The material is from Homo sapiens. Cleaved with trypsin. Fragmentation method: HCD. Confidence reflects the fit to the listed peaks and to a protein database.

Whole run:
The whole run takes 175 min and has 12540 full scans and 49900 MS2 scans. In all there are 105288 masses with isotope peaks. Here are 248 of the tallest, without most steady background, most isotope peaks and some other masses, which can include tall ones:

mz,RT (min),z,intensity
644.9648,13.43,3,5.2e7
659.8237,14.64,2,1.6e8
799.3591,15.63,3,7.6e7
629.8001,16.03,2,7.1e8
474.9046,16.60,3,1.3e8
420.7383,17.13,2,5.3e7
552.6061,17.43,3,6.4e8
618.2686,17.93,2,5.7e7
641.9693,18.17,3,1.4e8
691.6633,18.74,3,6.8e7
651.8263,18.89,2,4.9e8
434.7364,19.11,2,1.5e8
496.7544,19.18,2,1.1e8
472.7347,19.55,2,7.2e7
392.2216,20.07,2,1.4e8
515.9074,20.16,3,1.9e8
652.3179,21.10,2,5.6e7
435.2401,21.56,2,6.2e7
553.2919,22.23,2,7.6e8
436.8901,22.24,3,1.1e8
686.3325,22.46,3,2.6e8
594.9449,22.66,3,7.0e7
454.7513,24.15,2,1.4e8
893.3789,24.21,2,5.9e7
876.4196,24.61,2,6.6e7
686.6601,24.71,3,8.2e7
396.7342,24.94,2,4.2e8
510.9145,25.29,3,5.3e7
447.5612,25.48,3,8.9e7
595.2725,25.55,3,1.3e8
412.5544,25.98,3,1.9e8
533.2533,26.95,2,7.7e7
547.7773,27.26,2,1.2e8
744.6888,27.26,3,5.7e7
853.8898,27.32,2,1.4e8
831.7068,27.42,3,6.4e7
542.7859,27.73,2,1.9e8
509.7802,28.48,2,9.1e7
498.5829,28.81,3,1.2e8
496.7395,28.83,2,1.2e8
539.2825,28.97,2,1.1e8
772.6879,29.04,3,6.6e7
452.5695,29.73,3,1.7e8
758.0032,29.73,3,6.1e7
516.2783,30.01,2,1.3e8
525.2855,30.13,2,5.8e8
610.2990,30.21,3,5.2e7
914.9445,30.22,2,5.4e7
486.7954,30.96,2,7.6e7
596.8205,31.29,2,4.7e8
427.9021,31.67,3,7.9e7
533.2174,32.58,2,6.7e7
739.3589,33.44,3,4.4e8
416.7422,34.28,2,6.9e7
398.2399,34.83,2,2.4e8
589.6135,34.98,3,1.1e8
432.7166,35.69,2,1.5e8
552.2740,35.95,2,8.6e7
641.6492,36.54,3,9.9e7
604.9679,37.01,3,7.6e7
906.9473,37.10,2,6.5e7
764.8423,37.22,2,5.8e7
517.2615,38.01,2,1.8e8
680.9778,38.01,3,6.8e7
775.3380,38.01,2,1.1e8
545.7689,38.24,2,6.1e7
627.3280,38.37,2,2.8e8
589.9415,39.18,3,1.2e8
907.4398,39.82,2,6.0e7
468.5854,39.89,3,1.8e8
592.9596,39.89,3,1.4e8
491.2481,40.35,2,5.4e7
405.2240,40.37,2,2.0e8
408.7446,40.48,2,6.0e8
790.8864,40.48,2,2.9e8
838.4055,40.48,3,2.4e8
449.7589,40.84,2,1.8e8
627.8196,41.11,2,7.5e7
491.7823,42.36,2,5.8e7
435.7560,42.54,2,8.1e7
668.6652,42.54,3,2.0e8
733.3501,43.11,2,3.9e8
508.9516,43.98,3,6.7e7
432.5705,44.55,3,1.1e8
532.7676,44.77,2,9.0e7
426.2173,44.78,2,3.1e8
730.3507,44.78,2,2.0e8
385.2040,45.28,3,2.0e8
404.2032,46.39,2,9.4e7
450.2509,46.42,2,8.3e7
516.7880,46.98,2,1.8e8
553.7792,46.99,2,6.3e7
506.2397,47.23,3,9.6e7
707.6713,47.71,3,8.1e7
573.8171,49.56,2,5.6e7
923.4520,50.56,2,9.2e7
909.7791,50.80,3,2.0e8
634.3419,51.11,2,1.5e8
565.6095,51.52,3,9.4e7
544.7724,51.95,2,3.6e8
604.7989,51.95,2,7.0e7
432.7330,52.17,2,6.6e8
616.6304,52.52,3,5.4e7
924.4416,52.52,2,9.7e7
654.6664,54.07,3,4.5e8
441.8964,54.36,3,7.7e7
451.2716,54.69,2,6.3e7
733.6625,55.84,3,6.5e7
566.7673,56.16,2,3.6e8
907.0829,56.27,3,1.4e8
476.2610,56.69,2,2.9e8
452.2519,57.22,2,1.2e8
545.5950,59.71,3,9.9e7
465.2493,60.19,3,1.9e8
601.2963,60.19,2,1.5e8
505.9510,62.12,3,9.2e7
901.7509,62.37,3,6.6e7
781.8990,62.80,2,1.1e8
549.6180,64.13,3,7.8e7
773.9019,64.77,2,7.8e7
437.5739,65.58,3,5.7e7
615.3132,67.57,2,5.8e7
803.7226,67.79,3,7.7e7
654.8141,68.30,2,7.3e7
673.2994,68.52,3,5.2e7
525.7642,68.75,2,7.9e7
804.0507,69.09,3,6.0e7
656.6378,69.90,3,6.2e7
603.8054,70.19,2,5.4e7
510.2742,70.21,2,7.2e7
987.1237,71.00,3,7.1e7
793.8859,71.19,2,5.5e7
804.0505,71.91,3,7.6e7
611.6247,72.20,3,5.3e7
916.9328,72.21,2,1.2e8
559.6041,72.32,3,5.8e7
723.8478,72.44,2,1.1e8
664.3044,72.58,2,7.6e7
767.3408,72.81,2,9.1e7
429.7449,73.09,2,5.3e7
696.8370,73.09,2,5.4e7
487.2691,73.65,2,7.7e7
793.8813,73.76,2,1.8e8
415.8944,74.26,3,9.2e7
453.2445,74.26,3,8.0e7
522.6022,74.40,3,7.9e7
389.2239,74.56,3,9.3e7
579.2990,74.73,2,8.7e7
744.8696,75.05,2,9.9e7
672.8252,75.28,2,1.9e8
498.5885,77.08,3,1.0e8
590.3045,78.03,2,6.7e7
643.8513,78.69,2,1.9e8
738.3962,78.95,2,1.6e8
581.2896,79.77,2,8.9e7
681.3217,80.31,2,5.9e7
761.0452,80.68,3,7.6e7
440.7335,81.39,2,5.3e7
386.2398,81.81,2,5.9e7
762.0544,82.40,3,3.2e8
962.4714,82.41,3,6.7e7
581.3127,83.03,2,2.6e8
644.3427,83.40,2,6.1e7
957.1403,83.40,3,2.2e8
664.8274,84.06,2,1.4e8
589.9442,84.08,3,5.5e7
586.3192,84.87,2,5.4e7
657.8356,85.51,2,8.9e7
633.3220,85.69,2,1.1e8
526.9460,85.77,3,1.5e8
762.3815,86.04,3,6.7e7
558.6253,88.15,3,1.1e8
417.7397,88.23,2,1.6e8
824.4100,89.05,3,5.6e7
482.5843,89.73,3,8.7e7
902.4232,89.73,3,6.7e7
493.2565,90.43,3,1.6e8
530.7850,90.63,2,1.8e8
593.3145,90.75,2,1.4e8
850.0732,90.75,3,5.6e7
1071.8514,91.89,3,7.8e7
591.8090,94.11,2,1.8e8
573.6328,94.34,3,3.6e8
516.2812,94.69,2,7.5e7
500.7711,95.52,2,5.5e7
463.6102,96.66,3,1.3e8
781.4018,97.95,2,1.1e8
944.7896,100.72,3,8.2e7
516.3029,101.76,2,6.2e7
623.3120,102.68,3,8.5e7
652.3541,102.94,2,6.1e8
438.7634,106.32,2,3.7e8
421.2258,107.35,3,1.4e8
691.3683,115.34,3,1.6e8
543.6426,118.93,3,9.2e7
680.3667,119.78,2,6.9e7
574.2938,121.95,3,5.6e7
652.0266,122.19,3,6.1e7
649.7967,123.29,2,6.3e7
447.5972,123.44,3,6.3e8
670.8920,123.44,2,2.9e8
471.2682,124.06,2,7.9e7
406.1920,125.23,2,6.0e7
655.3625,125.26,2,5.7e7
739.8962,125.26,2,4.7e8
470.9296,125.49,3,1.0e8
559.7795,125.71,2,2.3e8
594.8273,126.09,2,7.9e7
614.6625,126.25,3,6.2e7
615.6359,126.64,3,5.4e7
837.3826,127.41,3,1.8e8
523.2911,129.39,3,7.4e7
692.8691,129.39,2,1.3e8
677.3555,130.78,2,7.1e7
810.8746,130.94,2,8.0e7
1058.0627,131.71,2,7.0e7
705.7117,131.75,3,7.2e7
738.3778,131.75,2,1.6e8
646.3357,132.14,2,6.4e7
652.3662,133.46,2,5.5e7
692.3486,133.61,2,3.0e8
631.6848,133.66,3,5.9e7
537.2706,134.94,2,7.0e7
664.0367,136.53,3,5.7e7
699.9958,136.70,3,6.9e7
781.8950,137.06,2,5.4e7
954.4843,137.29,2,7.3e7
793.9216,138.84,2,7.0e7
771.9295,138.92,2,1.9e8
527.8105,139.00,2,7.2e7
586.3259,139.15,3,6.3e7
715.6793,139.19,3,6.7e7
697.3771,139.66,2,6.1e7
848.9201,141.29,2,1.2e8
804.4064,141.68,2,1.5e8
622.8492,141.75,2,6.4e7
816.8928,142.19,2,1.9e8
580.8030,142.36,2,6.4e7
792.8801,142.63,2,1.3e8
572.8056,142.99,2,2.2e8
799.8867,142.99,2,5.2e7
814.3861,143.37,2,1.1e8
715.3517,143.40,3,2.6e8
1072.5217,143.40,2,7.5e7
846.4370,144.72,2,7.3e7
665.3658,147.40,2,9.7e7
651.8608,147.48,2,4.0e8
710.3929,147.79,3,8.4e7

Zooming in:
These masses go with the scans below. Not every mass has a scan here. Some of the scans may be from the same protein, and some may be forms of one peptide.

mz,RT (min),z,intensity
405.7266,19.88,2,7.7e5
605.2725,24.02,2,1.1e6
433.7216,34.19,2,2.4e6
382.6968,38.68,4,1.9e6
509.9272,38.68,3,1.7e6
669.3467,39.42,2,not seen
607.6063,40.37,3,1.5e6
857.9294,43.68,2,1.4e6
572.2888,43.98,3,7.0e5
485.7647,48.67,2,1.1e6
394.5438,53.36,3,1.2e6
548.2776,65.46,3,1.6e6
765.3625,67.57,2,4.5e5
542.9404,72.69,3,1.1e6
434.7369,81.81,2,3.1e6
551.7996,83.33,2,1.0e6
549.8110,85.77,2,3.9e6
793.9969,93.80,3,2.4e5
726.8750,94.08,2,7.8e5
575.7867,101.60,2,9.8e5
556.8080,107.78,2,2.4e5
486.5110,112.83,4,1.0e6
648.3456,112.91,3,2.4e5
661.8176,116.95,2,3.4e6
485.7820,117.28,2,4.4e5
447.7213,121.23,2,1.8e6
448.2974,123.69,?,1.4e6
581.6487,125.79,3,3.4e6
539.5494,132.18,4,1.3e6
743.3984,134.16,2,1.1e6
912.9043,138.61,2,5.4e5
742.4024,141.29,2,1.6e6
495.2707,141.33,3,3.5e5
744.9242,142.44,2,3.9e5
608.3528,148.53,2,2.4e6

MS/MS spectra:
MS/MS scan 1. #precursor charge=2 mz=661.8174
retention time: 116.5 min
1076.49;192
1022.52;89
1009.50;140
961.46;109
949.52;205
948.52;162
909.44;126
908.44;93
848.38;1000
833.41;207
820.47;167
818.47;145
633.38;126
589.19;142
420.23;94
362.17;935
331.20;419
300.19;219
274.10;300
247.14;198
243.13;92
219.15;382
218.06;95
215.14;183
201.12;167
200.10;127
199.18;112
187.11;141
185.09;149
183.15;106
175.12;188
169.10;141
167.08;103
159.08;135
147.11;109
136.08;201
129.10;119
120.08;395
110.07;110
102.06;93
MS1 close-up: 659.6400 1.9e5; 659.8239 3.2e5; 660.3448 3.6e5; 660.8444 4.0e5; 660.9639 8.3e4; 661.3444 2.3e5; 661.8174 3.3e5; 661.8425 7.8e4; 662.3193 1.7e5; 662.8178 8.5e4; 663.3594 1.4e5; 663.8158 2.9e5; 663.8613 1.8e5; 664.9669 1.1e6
Best match: VFDIPSDEC(cam)IK
Confidence in the match: 0.99
Fragment ions: 102.06 -> E immonium; 120.08 -> F immonium; 129.10 -> y1-H2O; 147.11 -> y1; 167.08 -> PS-H2O internal; 185.09 -> PS internal; 219.15 -> a2; 247.14 -> b2; 362.17 -> b3; 420.23 -> y3; 589.19 -> PSDEC(cam) internal; 848.38 -> y7; 961.46 -> y8; 1076.49 -> y9

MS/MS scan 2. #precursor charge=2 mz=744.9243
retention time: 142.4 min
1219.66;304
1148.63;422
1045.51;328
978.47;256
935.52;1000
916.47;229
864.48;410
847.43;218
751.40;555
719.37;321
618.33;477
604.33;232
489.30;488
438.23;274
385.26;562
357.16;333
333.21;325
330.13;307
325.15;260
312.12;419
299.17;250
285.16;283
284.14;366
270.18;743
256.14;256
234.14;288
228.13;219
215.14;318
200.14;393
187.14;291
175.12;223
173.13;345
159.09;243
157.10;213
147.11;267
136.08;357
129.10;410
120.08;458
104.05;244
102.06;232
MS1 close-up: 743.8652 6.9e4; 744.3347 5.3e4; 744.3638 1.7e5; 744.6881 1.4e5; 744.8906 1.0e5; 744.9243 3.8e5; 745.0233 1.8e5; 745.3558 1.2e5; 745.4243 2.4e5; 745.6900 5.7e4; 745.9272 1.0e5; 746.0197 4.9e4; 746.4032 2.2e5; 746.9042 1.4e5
Best match: GVIANVALFDGVVSK
Confidence in the match: 0.99
Fragment ions: 120.08 -> F immonium; 129.10 -> a2; 147.11 -> y1; 157.10 -> b2; 234.14 -> y2; 270.18 -> b3; 285.16 -> ANV internal; 299.17 -> IAN internal; 333.21 -> y3; 438.23 -> b5-NH3; 489.30 -> y5; 604.33 -> y6; 751.40 -> y7; 864.48 -> y8; 935.52 -> y9; 1148.63 -> y11; 1219.66 -> y12

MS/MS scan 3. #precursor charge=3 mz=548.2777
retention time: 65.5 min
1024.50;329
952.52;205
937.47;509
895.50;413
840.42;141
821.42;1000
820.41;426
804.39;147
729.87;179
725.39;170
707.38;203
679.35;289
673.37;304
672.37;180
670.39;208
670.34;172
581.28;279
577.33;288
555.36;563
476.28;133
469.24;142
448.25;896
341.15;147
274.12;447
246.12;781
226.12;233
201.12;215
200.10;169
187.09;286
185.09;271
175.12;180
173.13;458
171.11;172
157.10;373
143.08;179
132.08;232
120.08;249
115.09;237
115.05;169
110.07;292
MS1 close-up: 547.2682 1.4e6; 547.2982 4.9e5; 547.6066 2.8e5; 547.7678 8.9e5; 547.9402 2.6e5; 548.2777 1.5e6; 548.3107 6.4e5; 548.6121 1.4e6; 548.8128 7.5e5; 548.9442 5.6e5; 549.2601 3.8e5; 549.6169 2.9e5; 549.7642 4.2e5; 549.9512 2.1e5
Best match: SPTPVHSPDADRPGPL
Confidence in the match: 0.90
Fragment ions: 110.07 -> H immonium; 157.10 -> a2; 185.09 -> b2; 469.24 -> y9++; 581.28 -> y11++; 670.34 -> y13-H2O++; 679.35 -> y13++; 707.38 -> y7-H2O; 725.39 -> y7; 729.87 -> y14++; 840.42 -> y8; 937.47 -> y9; 1024.50 -> y10

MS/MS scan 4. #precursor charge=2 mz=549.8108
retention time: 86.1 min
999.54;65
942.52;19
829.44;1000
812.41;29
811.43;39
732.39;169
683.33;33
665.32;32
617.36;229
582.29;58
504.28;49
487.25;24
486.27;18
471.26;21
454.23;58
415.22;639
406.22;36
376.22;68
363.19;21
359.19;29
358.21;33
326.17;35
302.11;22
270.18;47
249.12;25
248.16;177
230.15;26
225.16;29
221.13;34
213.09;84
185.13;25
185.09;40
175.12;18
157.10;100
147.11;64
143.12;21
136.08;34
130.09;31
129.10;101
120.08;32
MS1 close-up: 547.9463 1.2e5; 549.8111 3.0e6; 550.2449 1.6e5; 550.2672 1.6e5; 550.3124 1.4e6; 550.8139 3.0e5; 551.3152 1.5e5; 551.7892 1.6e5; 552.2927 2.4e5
Best match: VGIPDLQQTK
Confidence in the match: 0.99
Fragment ions: 129.10 -> a2; 130.09 -> y1-NH3; 147.11 -> y1; 157.10 -> b2; 185.09 -> PD-CO internal; 213.09 -> PD internal; 230.15 -> y2-H2O; 248.16 -> y2; 270.18 -> b3; 326.17 -> IPD internal; 358.21 -> y3-H2O; 359.19 -> y3-NH3; 376.22 -> y3; 406.22 -> y7-H2O++; 415.22 -> y7++; 454.23 -> PDLQ internal; 471.26 -> LQQT internal; 486.27 -> y4-H2O; 487.25 -> y4-NH3; 504.28 -> y4; 582.29 -> PDLQQ internal; 617.36 -> y5; 683.33 -> PDLQQT internal; 732.39 -> y6; 811.43 -> y7-H2O; 812.41 -> y7-NH3; 829.44 -> y7; 942.52 -> y8; 999.54 -> y9

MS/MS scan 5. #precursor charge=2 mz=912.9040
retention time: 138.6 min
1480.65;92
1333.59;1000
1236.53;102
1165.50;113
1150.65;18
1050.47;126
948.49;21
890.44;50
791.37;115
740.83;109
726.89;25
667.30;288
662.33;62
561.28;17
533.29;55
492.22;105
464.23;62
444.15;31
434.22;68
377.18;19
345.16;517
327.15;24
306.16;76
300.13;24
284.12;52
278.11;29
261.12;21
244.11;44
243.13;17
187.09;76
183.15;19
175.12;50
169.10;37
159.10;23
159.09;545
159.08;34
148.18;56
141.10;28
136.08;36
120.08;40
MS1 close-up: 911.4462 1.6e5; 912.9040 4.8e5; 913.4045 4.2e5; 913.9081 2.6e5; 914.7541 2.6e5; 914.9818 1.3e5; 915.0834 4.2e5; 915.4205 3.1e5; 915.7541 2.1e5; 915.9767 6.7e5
Best match: TGWFPADC(cam)VEEVQMR
Confidence in the match: 0.99
Fragment ions: 120.08 -> F immonium; 141.10 -> PA-CO internal; 159.08 -> b2; 159.09 -> W immonium; 169.10 -> PA internal; 175.12 -> y1; 244.11 -> GW internal; 284.12 -> PAD internal; 306.16 -> y2; 327.15 -> b3-H2O; 345.16 -> b3; 434.22 -> y3; 444.15 -> PADC(cam) internal; 464.23 -> a4; 492.22 -> b4; 533.29 -> y4; 662.33 -> y5; 667.30 -> y11++; 740.83 -> y12++; 791.37 -> y6; 890.44 -> y7; 1050.47 -> y8; 1165.50 -> y9; 1236.53 -> y10; 1333.59 -> y11; 1480.65 -> y12

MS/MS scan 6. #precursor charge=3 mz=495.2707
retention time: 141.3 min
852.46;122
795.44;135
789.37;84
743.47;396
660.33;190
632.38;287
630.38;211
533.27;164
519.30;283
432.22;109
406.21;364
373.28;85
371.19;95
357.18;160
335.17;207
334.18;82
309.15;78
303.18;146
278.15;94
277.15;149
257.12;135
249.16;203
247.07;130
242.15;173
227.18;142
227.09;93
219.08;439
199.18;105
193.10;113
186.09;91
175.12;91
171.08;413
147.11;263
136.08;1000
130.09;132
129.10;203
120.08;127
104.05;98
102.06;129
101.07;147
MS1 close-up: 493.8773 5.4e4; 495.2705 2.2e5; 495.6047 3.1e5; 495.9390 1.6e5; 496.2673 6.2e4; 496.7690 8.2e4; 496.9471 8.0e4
Best match: LYAGQVGYLIAGMK
Confidence in the match: 0.99
Fragment ions: 101.07 -> Q immonium; 104.05 -> M immonium; 129.10 -> y1-H2O; 130.09 -> y1-NH3; 136.08 -> Y immonium; 147.11 -> y1; 186.09 -> GQ internal; 199.18 -> LI-CO internal; 227.18 -> LI internal; 242.15 -> IAG internal; 249.16 -> a2; 257.12 -> AGQ internal; 277.15 -> b2; 278.15 -> y2; 334.18 -> GYL internal; 335.17 -> y3; 406.21 -> y4; 519.30 -> y5; 533.27 -> b5; 632.38 -> y6; 795.44 -> y7; 852.46 -> y8

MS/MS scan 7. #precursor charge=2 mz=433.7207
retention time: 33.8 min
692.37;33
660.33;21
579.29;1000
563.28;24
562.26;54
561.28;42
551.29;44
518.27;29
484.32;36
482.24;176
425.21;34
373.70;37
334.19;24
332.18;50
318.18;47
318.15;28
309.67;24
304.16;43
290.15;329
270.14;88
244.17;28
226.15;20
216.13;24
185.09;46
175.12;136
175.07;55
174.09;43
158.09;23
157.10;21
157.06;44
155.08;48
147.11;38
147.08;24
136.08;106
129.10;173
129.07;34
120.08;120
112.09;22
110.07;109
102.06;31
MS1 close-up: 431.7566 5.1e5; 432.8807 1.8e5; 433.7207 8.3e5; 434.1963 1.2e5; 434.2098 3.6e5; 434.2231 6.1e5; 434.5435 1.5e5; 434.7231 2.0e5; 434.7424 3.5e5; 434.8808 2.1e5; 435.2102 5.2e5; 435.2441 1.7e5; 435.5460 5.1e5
Best match: SSIPGYSR
Confidence in the match: 0.99
Fragment ions: 112.09 -> R-NH3 immonium; 136.08 -> Y immonium; 147.08 -> a2; 155.08 -> PG internal; 157.06 -> b2-H2O; 158.09 -> y1-NH3; 175.07 -> b2; 175.12 -> y1; 270.14 -> b3-H2O; 290.15 -> y5++; 318.15 -> PGY internal; 425.21 -> y3; 482.24 -> y4; 561.28 -> y5-H2O; 562.26 -> y5-NH3; 579.29 -> y5; 692.37 -> y6

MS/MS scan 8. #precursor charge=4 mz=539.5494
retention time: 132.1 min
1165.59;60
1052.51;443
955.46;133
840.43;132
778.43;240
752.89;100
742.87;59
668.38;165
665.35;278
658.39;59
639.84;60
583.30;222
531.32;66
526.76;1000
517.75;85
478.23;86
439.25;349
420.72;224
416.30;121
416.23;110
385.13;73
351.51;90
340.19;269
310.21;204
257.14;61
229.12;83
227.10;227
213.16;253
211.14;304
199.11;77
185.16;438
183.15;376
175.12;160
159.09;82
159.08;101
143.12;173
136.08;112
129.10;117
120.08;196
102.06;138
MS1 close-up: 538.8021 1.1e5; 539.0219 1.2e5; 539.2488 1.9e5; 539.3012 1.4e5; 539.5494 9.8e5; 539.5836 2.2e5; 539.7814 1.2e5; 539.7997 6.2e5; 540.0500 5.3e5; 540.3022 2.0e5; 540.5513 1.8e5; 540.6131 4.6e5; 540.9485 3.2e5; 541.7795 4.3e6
Best match: IVPIVEPEILPDGDHDLKR
Confidence in the match: 0.99
Fragment ions: 102.06 -> E immonium; 175.12 -> y1; 183.15 -> PI-CO internal; 185.16 -> a2; 199.11 -> EP-CO internal; 211.14 -> PI internal; 213.16 -> b2; 227.10 -> EP internal; 229.12 -> VE internal; 310.21 -> b3; 340.19 -> PEI internal; 351.51 -> y9+++; 385.13 -> PDGD internal; 416.30 -> y3; 420.72 -> y7++; 439.25 -> PIVE internal; 478.23 -> y8++; 517.75 -> y9-H2O++; 526.76 -> y9++; 531.32 -> y4; 583.30 -> y10++; 639.84 -> y11++; 665.35 -> PIVEPE internal; 668.38 -> y5; 752.89 -> y13++; 840.43 -> y7; 955.46 -> y8; 1052.51 -> y9; 1165.59 -> y10

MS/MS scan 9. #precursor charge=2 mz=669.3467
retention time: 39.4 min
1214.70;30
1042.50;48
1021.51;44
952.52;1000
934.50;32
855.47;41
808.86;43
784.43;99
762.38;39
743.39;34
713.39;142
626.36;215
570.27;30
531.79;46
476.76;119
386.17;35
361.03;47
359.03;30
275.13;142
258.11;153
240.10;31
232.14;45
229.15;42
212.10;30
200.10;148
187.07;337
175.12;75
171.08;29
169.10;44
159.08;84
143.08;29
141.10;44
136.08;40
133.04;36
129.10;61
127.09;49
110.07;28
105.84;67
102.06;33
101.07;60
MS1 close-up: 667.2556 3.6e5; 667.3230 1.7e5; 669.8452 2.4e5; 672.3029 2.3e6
Best match: GEAQPAASPGPSLR
Confidence in the match: 0.99
Fragment ions: 101.07 -> Q immonium; 102.06 -> E immonium; 141.10 -> PA-CO internal; 143.08 -> AA internal; 159.08 -> a2; 169.10 -> PA internal; 175.12 -> y1; 187.07 -> b2; 200.10 -> AQ internal; 240.10 -> b3-H2O; 258.11 -> b3; 386.17 -> b4; 476.76 -> y10++; 531.79 -> y11-H2O++; 626.36 -> y6; 713.39 -> y7; 784.43 -> y8; 855.47 -> y9; 952.52 -> y10

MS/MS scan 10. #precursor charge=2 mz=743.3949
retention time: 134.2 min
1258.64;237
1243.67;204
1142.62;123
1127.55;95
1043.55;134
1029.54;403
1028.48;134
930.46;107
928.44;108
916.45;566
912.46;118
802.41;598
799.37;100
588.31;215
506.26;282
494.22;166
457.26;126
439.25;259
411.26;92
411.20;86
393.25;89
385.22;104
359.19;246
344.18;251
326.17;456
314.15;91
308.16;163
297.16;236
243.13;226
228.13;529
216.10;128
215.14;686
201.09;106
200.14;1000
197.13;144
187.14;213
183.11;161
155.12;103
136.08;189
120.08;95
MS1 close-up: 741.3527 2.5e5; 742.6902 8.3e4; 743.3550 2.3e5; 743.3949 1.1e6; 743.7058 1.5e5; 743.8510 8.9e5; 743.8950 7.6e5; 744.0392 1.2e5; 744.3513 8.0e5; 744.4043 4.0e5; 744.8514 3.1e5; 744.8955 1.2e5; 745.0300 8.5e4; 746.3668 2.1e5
Best match: EITIINPAQFPDK
Confidence in the match: 0.90
Fragment ions: 120.08 -> F immonium; 200.14 -> IN-CO internal; 215.14 -> a2; 228.13 -> IN internal; 243.13 -> b2; 297.16 -> PAQ internal; 326.17 -> b3-H2O; 344.18 -> b3; 359.19 -> y3; 411.20 -> NPAQ internal; 439.25 -> b4-H2O; 457.26 -> b4; 506.26 -> y4; 802.41 -> y7; 916.45 -> y8; 1029.54 -> y9; 1142.62 -> y10; 1243.67 -> y11

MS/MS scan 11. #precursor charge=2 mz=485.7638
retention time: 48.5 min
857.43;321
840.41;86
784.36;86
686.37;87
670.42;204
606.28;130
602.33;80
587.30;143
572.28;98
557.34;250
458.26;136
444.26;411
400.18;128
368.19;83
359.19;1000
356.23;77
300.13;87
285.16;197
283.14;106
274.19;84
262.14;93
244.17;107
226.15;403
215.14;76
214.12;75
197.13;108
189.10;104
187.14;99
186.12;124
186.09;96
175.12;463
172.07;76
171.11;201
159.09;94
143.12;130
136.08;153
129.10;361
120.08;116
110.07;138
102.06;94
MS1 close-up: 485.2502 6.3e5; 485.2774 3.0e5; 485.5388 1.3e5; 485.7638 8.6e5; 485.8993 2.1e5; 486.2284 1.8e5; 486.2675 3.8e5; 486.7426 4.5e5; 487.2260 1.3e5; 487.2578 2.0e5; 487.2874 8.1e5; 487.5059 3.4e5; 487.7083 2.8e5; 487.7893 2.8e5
Best match: IGNVEVPKD
Confidence in the match: 0.99
Fragment ions: 102.06 -> E immonium; 143.12 -> a2; 171.11 -> b2; 262.14 -> y2; 285.16 -> b3; 359.19 -> y3; 400.18 -> GNVE internal; 458.26 -> y4; 587.30 -> y5; 686.37 -> y6; 840.41 -> y8-NH3; 857.43 -> y8

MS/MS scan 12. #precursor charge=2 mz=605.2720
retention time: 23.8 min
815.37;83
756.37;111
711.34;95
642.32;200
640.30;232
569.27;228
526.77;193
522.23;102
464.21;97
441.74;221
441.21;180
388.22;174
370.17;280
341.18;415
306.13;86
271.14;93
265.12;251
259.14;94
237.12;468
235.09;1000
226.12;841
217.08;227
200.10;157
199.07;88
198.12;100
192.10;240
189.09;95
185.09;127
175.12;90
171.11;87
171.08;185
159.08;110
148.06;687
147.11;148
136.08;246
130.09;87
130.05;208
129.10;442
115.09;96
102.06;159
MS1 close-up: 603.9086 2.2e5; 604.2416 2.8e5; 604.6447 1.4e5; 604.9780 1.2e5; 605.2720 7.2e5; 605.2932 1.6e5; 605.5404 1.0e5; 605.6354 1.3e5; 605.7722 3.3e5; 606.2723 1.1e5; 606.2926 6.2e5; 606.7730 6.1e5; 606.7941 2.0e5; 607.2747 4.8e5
Best match: YTPSGQAGAAASE
Confidence in the match: 0.85
Fragment ions: 102.06 -> E immonium; 130.05 -> y1-H2O; 136.08 -> Y immonium; 148.06 -> y1; 200.10 -> AGA internal; 217.08 -> y2-H2O; 235.09 -> y2; 237.12 -> a2; 265.12 -> b2; 271.14 -> AGAA internal; 306.13 -> y3; 370.17 -> PSGQ internal; 441.21 -> PSGQA internal; 815.37 -> b9-H2O

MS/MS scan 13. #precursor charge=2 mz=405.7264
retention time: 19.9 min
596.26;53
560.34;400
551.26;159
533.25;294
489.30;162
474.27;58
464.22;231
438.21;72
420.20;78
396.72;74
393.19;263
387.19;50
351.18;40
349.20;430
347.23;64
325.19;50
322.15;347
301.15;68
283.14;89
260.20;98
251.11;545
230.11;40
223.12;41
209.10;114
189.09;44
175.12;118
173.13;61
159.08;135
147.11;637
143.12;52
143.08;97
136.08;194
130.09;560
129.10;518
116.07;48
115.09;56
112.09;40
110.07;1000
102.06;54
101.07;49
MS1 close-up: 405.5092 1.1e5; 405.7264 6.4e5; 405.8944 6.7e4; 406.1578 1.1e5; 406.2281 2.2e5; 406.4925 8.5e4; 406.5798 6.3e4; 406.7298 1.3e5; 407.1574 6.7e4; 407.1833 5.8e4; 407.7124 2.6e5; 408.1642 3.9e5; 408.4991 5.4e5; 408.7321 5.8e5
Best match: YSGRSIK
Confidence in the match: 0.55
Fragment ions: 112.09 -> R-NH3 immonium; 129.10 -> y1-H2O; 130.09 -> y1-NH3; 136.08 -> Y immonium; 147.11 -> y1; 260.20 -> y2; 347.23 -> y3; 396.72 -> prec-H2O++; 464.22 -> b4; 533.25 -> b5-H2O; 551.26 -> b5

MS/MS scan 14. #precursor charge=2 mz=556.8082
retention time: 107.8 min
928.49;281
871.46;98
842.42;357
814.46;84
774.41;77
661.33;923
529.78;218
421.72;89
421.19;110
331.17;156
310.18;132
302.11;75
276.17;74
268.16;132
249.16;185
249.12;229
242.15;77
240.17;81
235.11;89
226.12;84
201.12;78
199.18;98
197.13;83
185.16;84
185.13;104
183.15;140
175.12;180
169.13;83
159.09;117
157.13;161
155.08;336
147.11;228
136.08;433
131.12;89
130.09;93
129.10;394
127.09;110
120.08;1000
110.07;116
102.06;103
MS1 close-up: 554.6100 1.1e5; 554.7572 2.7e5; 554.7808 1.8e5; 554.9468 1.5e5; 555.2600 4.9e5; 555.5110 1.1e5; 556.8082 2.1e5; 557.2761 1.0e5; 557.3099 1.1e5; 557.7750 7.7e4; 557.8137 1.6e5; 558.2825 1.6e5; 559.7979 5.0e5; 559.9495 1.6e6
Best match: ALGPLPYPER
Confidence in the match: 0.99
Fragment ions: 102.06 -> E immonium; 136.08 -> Y immonium; 157.13 -> a2; 175.12 -> y1; 185.13 -> b2; 242.15 -> b3; 268.16 -> LGP internal; 331.17 -> y5++; 661.33 -> y5; 774.41 -> y6; 871.46 -> y7; 928.49 -> y8

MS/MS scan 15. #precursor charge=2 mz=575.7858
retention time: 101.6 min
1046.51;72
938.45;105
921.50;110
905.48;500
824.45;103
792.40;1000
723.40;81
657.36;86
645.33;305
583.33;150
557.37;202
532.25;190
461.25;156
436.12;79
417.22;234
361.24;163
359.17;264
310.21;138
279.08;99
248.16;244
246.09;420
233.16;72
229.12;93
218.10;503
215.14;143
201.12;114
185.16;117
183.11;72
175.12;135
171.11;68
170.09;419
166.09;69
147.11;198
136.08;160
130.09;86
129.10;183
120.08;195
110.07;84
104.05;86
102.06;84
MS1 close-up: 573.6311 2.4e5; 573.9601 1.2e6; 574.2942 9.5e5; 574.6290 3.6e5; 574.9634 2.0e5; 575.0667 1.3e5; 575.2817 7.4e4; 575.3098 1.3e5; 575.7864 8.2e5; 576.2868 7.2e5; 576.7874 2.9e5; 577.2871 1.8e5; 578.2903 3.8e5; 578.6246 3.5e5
Best match: NMIFIDQNR
Confidence in the match: 0.99
Fragment ions: 104.05 -> M immonium; 120.08 -> F immonium; 175.12 -> y1; 201.12 -> ID-CO internal; 218.10 -> a2; 229.12 -> ID internal; 246.09 -> b2; 359.17 -> b3; 417.22 -> y3; 532.25 -> y4; 645.33 -> y5; 792.40 -> y6; 905.48 -> y7

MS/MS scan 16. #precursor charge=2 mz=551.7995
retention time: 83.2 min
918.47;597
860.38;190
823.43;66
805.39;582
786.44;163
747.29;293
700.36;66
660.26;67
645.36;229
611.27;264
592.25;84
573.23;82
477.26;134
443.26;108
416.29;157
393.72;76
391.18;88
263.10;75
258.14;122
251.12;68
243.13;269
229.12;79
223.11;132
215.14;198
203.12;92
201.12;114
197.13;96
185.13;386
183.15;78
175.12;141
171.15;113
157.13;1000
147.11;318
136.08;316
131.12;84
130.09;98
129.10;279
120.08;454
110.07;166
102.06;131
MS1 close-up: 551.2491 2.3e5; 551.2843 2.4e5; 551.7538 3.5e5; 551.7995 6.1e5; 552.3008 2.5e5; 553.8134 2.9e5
Best match: AILC(cam)NDGLVK
Confidence in the match: 0.99
Fragment ions: 129.10 -> y1-H2O; 130.09 -> y1-NH3; 147.11 -> y1; 157.13 -> a2; 185.13 -> b2; 416.29 -> y4; 645.36 -> y6; 805.39 -> y7; 918.47 -> y8

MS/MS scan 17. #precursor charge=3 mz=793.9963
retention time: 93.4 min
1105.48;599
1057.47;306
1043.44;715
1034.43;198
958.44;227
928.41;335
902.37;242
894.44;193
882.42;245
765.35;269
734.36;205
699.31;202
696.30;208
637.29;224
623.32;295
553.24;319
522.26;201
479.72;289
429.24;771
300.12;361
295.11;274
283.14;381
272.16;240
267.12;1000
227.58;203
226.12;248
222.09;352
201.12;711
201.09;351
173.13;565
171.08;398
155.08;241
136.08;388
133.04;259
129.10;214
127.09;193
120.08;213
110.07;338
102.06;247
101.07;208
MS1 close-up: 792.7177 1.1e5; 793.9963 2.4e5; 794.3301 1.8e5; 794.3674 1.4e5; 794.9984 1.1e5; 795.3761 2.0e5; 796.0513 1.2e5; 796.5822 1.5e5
Best match: MYPGQGPFDTC(cam)EDC(cam)VGHPQGK
Confidence in the match: 0.90
Fragment ions: 101.07 -> Q immonium; 102.06 -> E immonium; 110.07 -> H immonium; 120.08 -> F immonium; 129.10 -> y1-H2O; 133.04 -> C(cam) immonium; 136.08 -> Y immonium; 267.12 -> a2; 283.14 -> PGQ internal; 295.11 -> b2; 429.24 -> y4; 623.32 -> y6; 882.42 -> y8; 902.37 -> y16++; 1034.43 -> y19-H2O++; 1043.44 -> y19++
Likely co-fragmented peptide: SLAEEQYQDFEAR/2 at m/z 793.36, with 201.12 -> b2; 272.16 -> b3; 522.26 -> y4; 637.29 -> y5; 765.35 -> y6

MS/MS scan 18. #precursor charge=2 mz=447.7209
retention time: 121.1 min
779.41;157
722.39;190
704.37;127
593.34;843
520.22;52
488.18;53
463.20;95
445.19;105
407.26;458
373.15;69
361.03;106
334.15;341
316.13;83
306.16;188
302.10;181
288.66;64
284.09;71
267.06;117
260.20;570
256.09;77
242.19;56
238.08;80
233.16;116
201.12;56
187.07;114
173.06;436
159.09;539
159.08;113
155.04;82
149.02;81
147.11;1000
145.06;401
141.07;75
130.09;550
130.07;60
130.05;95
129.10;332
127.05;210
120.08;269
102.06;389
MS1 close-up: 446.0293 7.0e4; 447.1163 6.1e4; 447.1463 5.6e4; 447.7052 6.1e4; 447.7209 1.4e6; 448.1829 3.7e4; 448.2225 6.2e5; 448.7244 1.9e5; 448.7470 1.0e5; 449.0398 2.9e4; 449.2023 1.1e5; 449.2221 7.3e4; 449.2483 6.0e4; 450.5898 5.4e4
Best match: DGEWFIK
Confidence in the match: 0.99
Fragment ions: 102.06 -> E immonium; 120.08 -> F immonium; 129.10 -> y1-H2O; 130.09 -> y1-NH3; 145.06 -> a2; 147.11 -> y1; 155.04 -> b2-H2O; 159.08 -> GE-CO internal; 159.09 -> W immonium; 173.06 -> b2; 187.07 -> GE internal; 242.19 -> y2-H2O; 260.20 -> y2; 284.09 -> b3-H2O; 288.66 -> y4-NH3++; 302.10 -> b3; 306.16 -> WF-CO internal; 316.13 -> EW internal; 334.15 -> WF internal; 373.15 -> GEW internal; 407.26 -> y3; 445.19 -> EWF-H2O internal; 463.20 -> EWF internal; 488.18 -> b4; 520.22 -> GEWF internal; 593.34 -> y4; 704.37 -> y5-H2O; 722.39 -> y5; 779.41 -> y6

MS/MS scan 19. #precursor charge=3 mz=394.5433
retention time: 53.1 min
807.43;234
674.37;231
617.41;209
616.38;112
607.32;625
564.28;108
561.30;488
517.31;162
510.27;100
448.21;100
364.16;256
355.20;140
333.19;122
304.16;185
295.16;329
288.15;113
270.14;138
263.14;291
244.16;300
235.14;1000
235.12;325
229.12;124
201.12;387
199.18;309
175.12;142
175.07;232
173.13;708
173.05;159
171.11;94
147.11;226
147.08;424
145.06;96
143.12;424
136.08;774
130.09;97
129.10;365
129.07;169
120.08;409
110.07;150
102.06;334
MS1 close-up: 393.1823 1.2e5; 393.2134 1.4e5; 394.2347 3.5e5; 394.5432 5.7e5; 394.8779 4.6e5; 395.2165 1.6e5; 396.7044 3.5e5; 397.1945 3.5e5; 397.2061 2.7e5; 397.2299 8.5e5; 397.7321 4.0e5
Best match: SSSLSIPHEPK
Confidence in the match: 0.95
Fragment ions: 102.06 -> E immonium; 110.07 -> H immonium; 129.10 -> y1-H2O; 130.09 -> y1-NH3; 147.08 -> a2; 147.11 -> y1; 175.07 -> b2; 244.16 -> y2; 270.14 -> SSL-H2O internal; 288.15 -> SSL internal; 304.16 -> y5++; 355.20 -> y3-H2O; 364.16 -> PHE internal; 510.27 -> y4; 607.32 -> y5; 807.43 -> y7

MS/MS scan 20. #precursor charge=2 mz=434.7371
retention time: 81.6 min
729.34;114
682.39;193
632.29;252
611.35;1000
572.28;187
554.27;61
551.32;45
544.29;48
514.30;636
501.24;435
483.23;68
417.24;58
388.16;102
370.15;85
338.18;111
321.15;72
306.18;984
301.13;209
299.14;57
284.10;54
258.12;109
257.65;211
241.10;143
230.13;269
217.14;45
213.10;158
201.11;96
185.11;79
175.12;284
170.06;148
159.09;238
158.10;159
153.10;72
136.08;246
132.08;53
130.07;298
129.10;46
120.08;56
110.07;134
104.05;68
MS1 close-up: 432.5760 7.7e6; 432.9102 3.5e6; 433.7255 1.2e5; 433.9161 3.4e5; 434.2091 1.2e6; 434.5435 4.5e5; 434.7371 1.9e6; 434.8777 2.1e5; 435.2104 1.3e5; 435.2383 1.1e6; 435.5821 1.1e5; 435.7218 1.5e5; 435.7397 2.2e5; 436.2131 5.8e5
Best match: WAPPLER
Confidence in the match: 0.99
Fragment ions: 159.09 -> W immonium; 175.12 -> y1; 230.13 -> a2; 257.65 -> y4++; 258.12 -> b2; 306.18 -> y5++; 417.24 -> y3; 514.30 -> y4; 611.35 -> y5; 682.39 -> y6

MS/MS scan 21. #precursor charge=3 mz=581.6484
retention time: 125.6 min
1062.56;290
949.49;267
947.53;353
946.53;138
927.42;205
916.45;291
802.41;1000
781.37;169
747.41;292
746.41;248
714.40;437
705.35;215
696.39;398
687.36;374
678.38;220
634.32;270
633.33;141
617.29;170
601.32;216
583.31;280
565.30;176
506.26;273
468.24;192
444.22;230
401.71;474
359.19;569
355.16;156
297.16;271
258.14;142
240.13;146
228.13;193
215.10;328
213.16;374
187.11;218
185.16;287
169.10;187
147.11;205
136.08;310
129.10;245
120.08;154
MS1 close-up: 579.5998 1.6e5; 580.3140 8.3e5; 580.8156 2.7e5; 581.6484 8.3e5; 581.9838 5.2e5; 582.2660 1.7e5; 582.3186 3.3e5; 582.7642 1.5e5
Relative to scan 10, this peptide measures about 257.15 Da heavier. Shared peaks include that scan's y3, y4, y7 and y8. Shifted by that mass: scan 10's b3 to 601.32 (b5 here), b4 to 714.40 (b6 here).
Best match: EKEITIINPAQFPDK
Confidence in the match: 0.99
Fragment ions: 120.08 -> F immonium; 129.10 -> y1-H2O; 147.11 -> y1; 169.10 -> PA internal; 228.13 -> IN internal; 240.13 -> b2-H2O; 258.14 -> b2; 297.16 -> PAQ internal; 359.19 -> y3; 401.71 -> y7++; 444.22 -> PAQF internal; 506.26 -> y4; 583.31 -> b5-H2O; 601.32 -> b5; 617.29 -> y5-NH3; 634.32 -> y5; 696.39 -> b6-H2O; 705.35 -> y6; 714.40 -> b6; 802.41 -> y7; 916.45 -> y8

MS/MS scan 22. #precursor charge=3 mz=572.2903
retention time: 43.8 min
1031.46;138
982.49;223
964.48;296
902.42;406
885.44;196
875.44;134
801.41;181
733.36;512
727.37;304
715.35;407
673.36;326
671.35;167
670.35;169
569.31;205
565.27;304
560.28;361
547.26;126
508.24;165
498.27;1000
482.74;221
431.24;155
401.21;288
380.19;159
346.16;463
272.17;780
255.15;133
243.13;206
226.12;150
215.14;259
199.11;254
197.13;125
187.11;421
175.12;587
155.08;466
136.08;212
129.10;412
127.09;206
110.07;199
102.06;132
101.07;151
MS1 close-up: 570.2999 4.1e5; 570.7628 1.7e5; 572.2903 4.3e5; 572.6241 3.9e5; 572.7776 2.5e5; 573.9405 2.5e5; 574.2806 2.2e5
Best match: GPAGAGPGPAPGTGTAPEPR
Confidence in the match: 0.99
Fragment ions: 102.06 -> E immonium; 127.09 -> a2; 155.08 -> b2; 175.12 -> y1; 226.12 -> b3; 255.15 -> y2-NH3; 272.17 -> y2; 401.21 -> y3; 482.74 -> y10-H2O++; 498.27 -> y4; 547.26 -> b8-H2O; 565.27 -> b8; 569.31 -> y5; 670.35 -> y6; 715.35 -> b10-H2O; 727.37 -> y7; 733.36 -> b10; 885.44 -> y9; 964.48 -> y10-H2O; 982.49 -> y10
Likely co-fragmented peptide: RKQEELQQLEQQR/3 at m/z 571.64, with 431.24 -> y3; 560.28 -> y4; 671.35 -> b5; 673.36 -> y5; 801.41 -> y6

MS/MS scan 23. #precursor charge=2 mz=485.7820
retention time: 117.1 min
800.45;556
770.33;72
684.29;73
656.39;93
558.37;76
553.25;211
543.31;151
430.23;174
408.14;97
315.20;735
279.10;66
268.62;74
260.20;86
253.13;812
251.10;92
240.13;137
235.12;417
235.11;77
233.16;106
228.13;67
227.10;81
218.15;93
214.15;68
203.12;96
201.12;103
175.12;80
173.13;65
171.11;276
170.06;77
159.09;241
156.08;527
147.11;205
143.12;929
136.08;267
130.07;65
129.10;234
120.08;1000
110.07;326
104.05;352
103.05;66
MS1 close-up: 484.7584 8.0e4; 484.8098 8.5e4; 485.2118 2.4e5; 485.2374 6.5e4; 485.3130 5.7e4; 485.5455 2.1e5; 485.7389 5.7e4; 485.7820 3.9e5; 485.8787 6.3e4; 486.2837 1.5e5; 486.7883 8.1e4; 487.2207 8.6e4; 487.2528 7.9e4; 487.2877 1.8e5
Best match: GLGSLLDPAK
Confidence in the match: 0.99
Fragment ions: 129.10 -> y1-H2O; 143.12 -> a2; 147.11 -> y1; 171.11 -> b2; 201.12 -> y2-NH3; 218.15 -> y2; 228.13 -> b3; 315.20 -> y3; 430.23 -> y4; 543.31 -> y5; 656.39 -> y6; 800.45 -> y8

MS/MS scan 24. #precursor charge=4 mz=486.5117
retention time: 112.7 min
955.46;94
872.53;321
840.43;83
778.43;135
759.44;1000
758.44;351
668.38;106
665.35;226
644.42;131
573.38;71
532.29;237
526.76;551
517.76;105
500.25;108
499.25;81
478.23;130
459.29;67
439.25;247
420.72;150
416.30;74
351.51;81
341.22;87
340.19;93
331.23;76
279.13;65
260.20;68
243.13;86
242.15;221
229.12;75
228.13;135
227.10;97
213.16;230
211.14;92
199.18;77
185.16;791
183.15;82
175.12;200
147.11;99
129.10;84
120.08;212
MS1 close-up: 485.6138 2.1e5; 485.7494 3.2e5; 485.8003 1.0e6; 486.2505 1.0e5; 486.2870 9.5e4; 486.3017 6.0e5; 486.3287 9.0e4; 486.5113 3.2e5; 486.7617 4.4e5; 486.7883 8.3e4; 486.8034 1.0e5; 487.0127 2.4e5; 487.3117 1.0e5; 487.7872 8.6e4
Compared with scan 8, the neutral mass is about 212.15 Da lighter. Shared peaks include scan 8's y3, y5, y7, y7++, y8, y8++, y9++ and y9+++.
Best match: PIVEPEILPDGDHDLKR
Confidence in the match: 0.99
Fragment ions: 175.12 -> y1; 183.15 -> a2; 211.14 -> b2; 340.19 -> PEI internal; 351.51 -> y9+++; 416.30 -> y3; 420.72 -> y7++; 439.25 -> b4; 478.23 -> y8++; 517.76 -> y9-H2O++; 526.76 -> y9++; 665.35 -> b6; 668.38 -> y5; 778.43 -> b7; 840.43 -> y7; 955.46 -> y8

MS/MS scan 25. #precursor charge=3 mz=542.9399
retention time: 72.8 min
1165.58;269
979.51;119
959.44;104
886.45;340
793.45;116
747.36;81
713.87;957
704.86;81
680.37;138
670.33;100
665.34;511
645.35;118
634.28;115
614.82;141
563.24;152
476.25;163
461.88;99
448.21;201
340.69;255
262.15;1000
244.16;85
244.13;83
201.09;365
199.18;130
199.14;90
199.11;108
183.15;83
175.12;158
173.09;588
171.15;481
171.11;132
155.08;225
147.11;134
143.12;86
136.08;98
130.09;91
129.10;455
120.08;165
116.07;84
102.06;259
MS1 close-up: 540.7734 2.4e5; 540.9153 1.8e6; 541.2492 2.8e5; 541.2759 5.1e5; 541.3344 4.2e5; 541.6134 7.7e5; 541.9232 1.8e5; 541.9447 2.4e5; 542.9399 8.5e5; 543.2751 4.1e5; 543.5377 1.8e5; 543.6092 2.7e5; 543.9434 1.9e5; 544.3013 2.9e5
Best match: AEPTLRPDIADADSR
Confidence in the match: 0.99
Fragment ions: 102.06 -> E immonium; 171.11 -> PT-CO internal; 173.09 -> a2; 175.12 -> y1; 199.11 -> PT internal; 201.09 -> b2; 262.15 -> y2; 448.21 -> y4; 476.25 -> y13+++; 563.24 -> y5; 614.82 -> y11++; 634.28 -> y6; 665.34 -> y12++; 680.37 -> PTLRPD internal; 704.86 -> y13-H2O++; 713.87 -> y13++; 747.36 -> y7; 959.44 -> y9

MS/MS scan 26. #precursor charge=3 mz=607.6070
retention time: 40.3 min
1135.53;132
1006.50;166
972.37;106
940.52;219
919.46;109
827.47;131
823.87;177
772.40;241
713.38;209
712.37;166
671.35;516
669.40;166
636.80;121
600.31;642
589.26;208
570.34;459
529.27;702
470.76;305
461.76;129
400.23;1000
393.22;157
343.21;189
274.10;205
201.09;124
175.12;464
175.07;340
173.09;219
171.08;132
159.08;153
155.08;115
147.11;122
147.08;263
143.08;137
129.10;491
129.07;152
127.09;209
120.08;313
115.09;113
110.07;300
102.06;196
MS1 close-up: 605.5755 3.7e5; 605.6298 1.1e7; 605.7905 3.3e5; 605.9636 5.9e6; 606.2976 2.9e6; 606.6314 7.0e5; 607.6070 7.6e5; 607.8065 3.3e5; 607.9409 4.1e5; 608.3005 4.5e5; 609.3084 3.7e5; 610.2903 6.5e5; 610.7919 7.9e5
Best match: SSTDSAHESFTAAEGPAR
Confidence in the match: 0.99
Fragment ions: 102.06 -> E immonium; 110.07 -> H immonium; 115.09 -> AA-CO internal; 120.08 -> F immonium; 127.09 -> GP-CO internal; 143.08 -> AA internal; 147.08 -> a2; 155.08 -> GP internal; 159.08 -> SA internal; 173.09 -> TA internal; 175.07 -> b2; 175.12 -> y1; 201.09 -> AE internal; 274.10 -> DSA internal; 343.21 -> y3; 400.23 -> y4; 529.27 -> y5; 600.31 -> y6; 636.80 -> y12++; 671.35 -> y7; 772.40 -> y8; 823.87 -> y16++; 919.46 -> y9; 1006.50 -> y10; 1135.53 -> y11

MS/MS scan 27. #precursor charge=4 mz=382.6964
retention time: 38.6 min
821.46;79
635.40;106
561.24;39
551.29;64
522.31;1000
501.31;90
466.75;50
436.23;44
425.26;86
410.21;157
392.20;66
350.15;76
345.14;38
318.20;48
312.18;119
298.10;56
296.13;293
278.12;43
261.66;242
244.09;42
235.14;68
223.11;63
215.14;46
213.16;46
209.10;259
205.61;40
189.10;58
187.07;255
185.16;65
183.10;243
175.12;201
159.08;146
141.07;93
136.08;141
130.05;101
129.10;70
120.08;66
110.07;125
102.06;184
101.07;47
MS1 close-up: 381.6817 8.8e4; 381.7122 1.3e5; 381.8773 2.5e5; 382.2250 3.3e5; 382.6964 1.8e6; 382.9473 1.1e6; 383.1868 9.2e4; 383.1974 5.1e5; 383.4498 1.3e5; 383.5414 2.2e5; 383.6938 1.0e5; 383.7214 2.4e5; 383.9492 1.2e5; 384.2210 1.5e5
Best match: AHSPQGEGEIPLHR
Confidence in the match: 0.99
Fragment ions: 101.07 -> Q immonium; 102.06 -> E immonium; 110.07 -> H immonium; 159.08 -> GE-CO internal; 175.12 -> y1; 187.07 -> GE internal; 209.10 -> b2; 244.09 -> GEG internal; 261.66 -> y4++; 278.12 -> b3-H2O; 296.13 -> b3; 312.18 -> y2; 318.20 -> y5++; 425.26 -> y3; 466.75 -> y8-H2O++; 522.31 -> y4; 561.24 -> b6-NH3; 635.40 -> y5; 821.46 -> y7

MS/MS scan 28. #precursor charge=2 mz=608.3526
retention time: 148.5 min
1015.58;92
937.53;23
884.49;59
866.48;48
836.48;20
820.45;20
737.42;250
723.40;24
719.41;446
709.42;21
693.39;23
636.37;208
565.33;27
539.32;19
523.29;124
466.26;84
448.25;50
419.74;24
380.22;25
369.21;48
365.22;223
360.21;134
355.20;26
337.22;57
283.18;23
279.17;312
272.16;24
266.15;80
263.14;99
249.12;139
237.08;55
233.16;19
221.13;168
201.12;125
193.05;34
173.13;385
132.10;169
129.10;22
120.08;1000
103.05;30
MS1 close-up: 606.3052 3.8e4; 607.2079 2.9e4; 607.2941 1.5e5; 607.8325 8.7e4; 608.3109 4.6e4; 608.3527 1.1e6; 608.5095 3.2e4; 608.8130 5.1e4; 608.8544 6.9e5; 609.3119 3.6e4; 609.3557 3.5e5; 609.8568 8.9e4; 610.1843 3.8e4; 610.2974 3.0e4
Best match: TVPPAVTGITFL
Confidence in the match: 0.99
Fragment ions: 120.08 -> F immonium; 132.10 -> y1; 173.13 -> a2; 201.12 -> b2; 221.13 -> TF-CO internal; 249.12 -> TF internal; 266.15 -> PPA internal; 272.16 -> AVT internal; 279.17 -> y2; 365.22 -> VPPA internal; 369.21 -> PAVT internal; 380.22 -> y3; 448.25 -> b5-H2O; 466.26 -> b5; 523.29 -> PPAVTG internal; 539.32 -> PAVTGI internal; 565.33 -> b6; 723.40 -> b8; 836.48 -> b9; 937.53 -> b10; 1015.58 -> y10

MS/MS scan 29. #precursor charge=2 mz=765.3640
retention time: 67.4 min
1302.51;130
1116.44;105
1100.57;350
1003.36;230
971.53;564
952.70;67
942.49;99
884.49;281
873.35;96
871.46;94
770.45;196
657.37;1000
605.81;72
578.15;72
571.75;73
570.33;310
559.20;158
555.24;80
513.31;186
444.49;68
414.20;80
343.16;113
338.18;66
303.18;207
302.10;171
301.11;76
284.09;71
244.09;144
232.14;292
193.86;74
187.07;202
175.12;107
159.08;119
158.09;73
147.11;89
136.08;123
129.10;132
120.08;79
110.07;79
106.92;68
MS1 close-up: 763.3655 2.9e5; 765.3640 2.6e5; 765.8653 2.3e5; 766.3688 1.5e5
Best match: DADQESNISGPLAGR
Confidence in the match: 0.99
Fragment ions: 158.09 -> y1-NH3; 159.08 -> a2; 175.12 -> y1; 187.07 -> b2; 232.14 -> y2; 244.09 -> DQ internal; 284.09 -> b3-H2O; 302.10 -> b3; 303.18 -> y3; 513.31 -> y5; 559.20 -> b5; 570.33 -> y6; 605.81 -> y12-H2O++; 657.37 -> y7; 770.45 -> y8; 873.35 -> b8; 884.49 -> y9; 971.53 -> y10; 1100.57 -> y11

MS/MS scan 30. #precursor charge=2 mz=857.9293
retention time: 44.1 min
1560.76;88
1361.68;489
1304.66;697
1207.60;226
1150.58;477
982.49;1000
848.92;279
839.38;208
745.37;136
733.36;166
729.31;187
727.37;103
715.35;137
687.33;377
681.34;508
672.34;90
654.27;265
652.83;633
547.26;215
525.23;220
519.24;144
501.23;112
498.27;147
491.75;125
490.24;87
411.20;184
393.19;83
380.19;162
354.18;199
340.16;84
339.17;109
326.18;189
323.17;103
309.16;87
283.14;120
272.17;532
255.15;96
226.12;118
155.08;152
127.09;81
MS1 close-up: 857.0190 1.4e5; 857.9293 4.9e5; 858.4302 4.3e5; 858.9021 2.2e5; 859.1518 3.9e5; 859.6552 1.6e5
The same neutral mass as scan 22, in a different charge state and at about the same time. The peaks in common include that scan's b2, b3, b10, y2, y4, y7 and y10.
Best match: GPAGAGPGPAPGTGTAPEPR
Confidence in the match: 0.99
Fragment ions: 127.09 -> a2; 155.08 -> b2; 226.12 -> b3; 255.15 -> y2-NH3; 272.17 -> y2; 283.14 -> b4; 309.16 -> GPGP internal; 323.17 -> PGPA internal; 326.18 -> a5; 354.18 -> b5; 393.19 -> b6-H2O; 411.20 -> b6; 490.24 -> b7-H2O; 491.75 -> y10++; 498.27 -> y4; 547.26 -> b8-H2O; 652.83 -> y14++; 672.34 -> y15-H2O++; 681.34 -> y15++; 715.35 -> b10-H2O; 727.37 -> y7; 733.36 -> b10; 745.37 -> y17++; 848.92 -> prec-H2O++; 982.49 -> y10; 1150.58 -> y12; 1207.60 -> y13; 1304.66 -> y14; 1361.68 -> y15; 1560.76 -> y18

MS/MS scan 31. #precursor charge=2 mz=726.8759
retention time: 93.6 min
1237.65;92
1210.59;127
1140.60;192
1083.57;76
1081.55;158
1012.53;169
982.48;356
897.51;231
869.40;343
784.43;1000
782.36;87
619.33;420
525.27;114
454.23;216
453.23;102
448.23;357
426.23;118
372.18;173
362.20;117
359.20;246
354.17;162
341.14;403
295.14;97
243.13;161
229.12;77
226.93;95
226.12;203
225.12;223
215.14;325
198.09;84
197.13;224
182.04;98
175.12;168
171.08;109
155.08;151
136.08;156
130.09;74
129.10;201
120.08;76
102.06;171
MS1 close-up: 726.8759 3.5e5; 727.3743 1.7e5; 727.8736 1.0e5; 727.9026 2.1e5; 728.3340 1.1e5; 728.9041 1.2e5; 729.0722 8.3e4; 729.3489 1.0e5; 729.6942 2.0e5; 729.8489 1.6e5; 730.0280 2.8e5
Best match: GSAPGADLPSLQPSR
Confidence in the match: 0.99
Fragment ions: 175.12 -> y1; 198.09 -> b3-H2O; 226.12 -> APG internal; 295.14 -> b4-H2O; 341.14 -> PGAD internal; 359.20 -> y3; 426.23 -> PSLQ internal; 454.23 -> PGADL internal; 619.33 -> y12++; 784.43 -> y7; 897.51 -> y8; 1012.53 -> y9; 1083.57 -> y10; 1140.60 -> y11; 1237.65 -> y12

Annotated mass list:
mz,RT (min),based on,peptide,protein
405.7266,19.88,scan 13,YSGRSIK (uncertain),-
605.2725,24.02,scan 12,YTPSGQAGAAASE,ALDOA
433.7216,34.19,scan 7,SSIPGYSR,DLGAP3
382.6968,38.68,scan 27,AHSPQGEGEIPLHR,SHANK3
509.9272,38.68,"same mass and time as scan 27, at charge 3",AHSPQGEGEIPLHR,SHANK3
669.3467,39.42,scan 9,GEAQPAASPGPSLR,SHANK3
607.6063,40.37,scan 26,SSTDSAHESFTAAEGPAR,DLGAP3
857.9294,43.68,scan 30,GPAGAGPGPAPGTGTAPEPR,DLGAP3
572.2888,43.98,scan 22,GPAGAGPGPAPGTGTAPEPR,DLGAP3
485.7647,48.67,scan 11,IGNVEVPKD,GUF1
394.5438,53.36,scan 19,SSSLSIPHEPK,SHANK3
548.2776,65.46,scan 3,SPTPVHSPDADRPGPL,SHANK3
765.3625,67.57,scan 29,DADQESNISGPLAGR,SHANK3
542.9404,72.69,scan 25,AEPTLRPDIADADSR,SHANK3
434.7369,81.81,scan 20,WAPPLER,SLC17A7 (or a close relative)
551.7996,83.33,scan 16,AILC(cam)NDGLVK,PICK1
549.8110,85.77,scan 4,VGIPDLQQTK,SHANK3
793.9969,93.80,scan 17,MYPGQGPFDTC(cam)EDC(cam)VGHPQGK,DLGAP3
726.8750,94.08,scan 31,GSAPGADLPSLQPSR,SHANK3
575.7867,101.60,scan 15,NMIFIDQNR,GUF1
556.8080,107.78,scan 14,ALGPLPYPER,SHANK3
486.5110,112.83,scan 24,PIVEPEILPDGDHDLKR,ALDOA (or a close relative)
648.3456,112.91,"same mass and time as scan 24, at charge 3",PIVEPEILPDGDHDLKR,ALDOA (or a close relative)
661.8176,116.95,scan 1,VFDIPSDEC(cam)IK,GUF1
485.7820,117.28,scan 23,GLGSLLDPAK,SHANK3
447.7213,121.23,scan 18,DGEWFIK,DLGAP3
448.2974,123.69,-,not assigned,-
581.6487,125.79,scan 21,EKEITIINPAQFPDK,GUF1
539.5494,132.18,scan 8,IVPIVEPEILPDGDHDLKR,ALDOA (or a close relative)
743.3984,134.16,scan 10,EITIINPAQFPDK,GUF1
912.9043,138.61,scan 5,TGWFPADC(cam)VEEVQMR,SHANK3
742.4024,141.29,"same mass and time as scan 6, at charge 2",LYAGQVGYLIAGMK,GUF1
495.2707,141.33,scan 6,LYAGQVGYLIAGMK,GUF1
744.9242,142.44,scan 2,GVIANVALFDGVVSK,GUF1
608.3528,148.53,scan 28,TVPPAVTGITFL,ALDOA

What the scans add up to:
- Scans 1, 2, 6, 10, 11, 15 and 21: 7 peptides of Translation factor GUF1, mitochondrial (GUF1, Q8N442). These scans cover residues 213-223, 268-282, 313-326, 449-463, 501-509 and 649-657 of its 669 residues.
- Scans 3, 4, 5, 9, 14, 19, 23, 25, 27, 29 and 31: 11 peptides of SH3 and multiple ankyrin repeat domains protein 3 (SHANK3, Q9BYB0). These scans cover residues 88-97, 456-469, 489-503, 556-569, 592-606, 797-811, 951-960, 1112-1126, 1202-1217, 1593-1602 and 1686-1696 of its 1806 residues.
- Scans 7, 17, 18, 22, 26 and 30: 5 peptides of Disks large-associated protein 3 (DLGAP3, O95886). These scans cover residues 92-112, 144-163, 449-456, 560-577 and 794-800 of its 979 residues.
- Scans 8, 12, 24 and 28: 4 peptides of Fructose-bisphosphate aldolase A (ALDOA, P04075). These scans cover residues 183-201, 260-271 and 343-355 of its 364 residues. 2 of the peptides could also come from a close relative.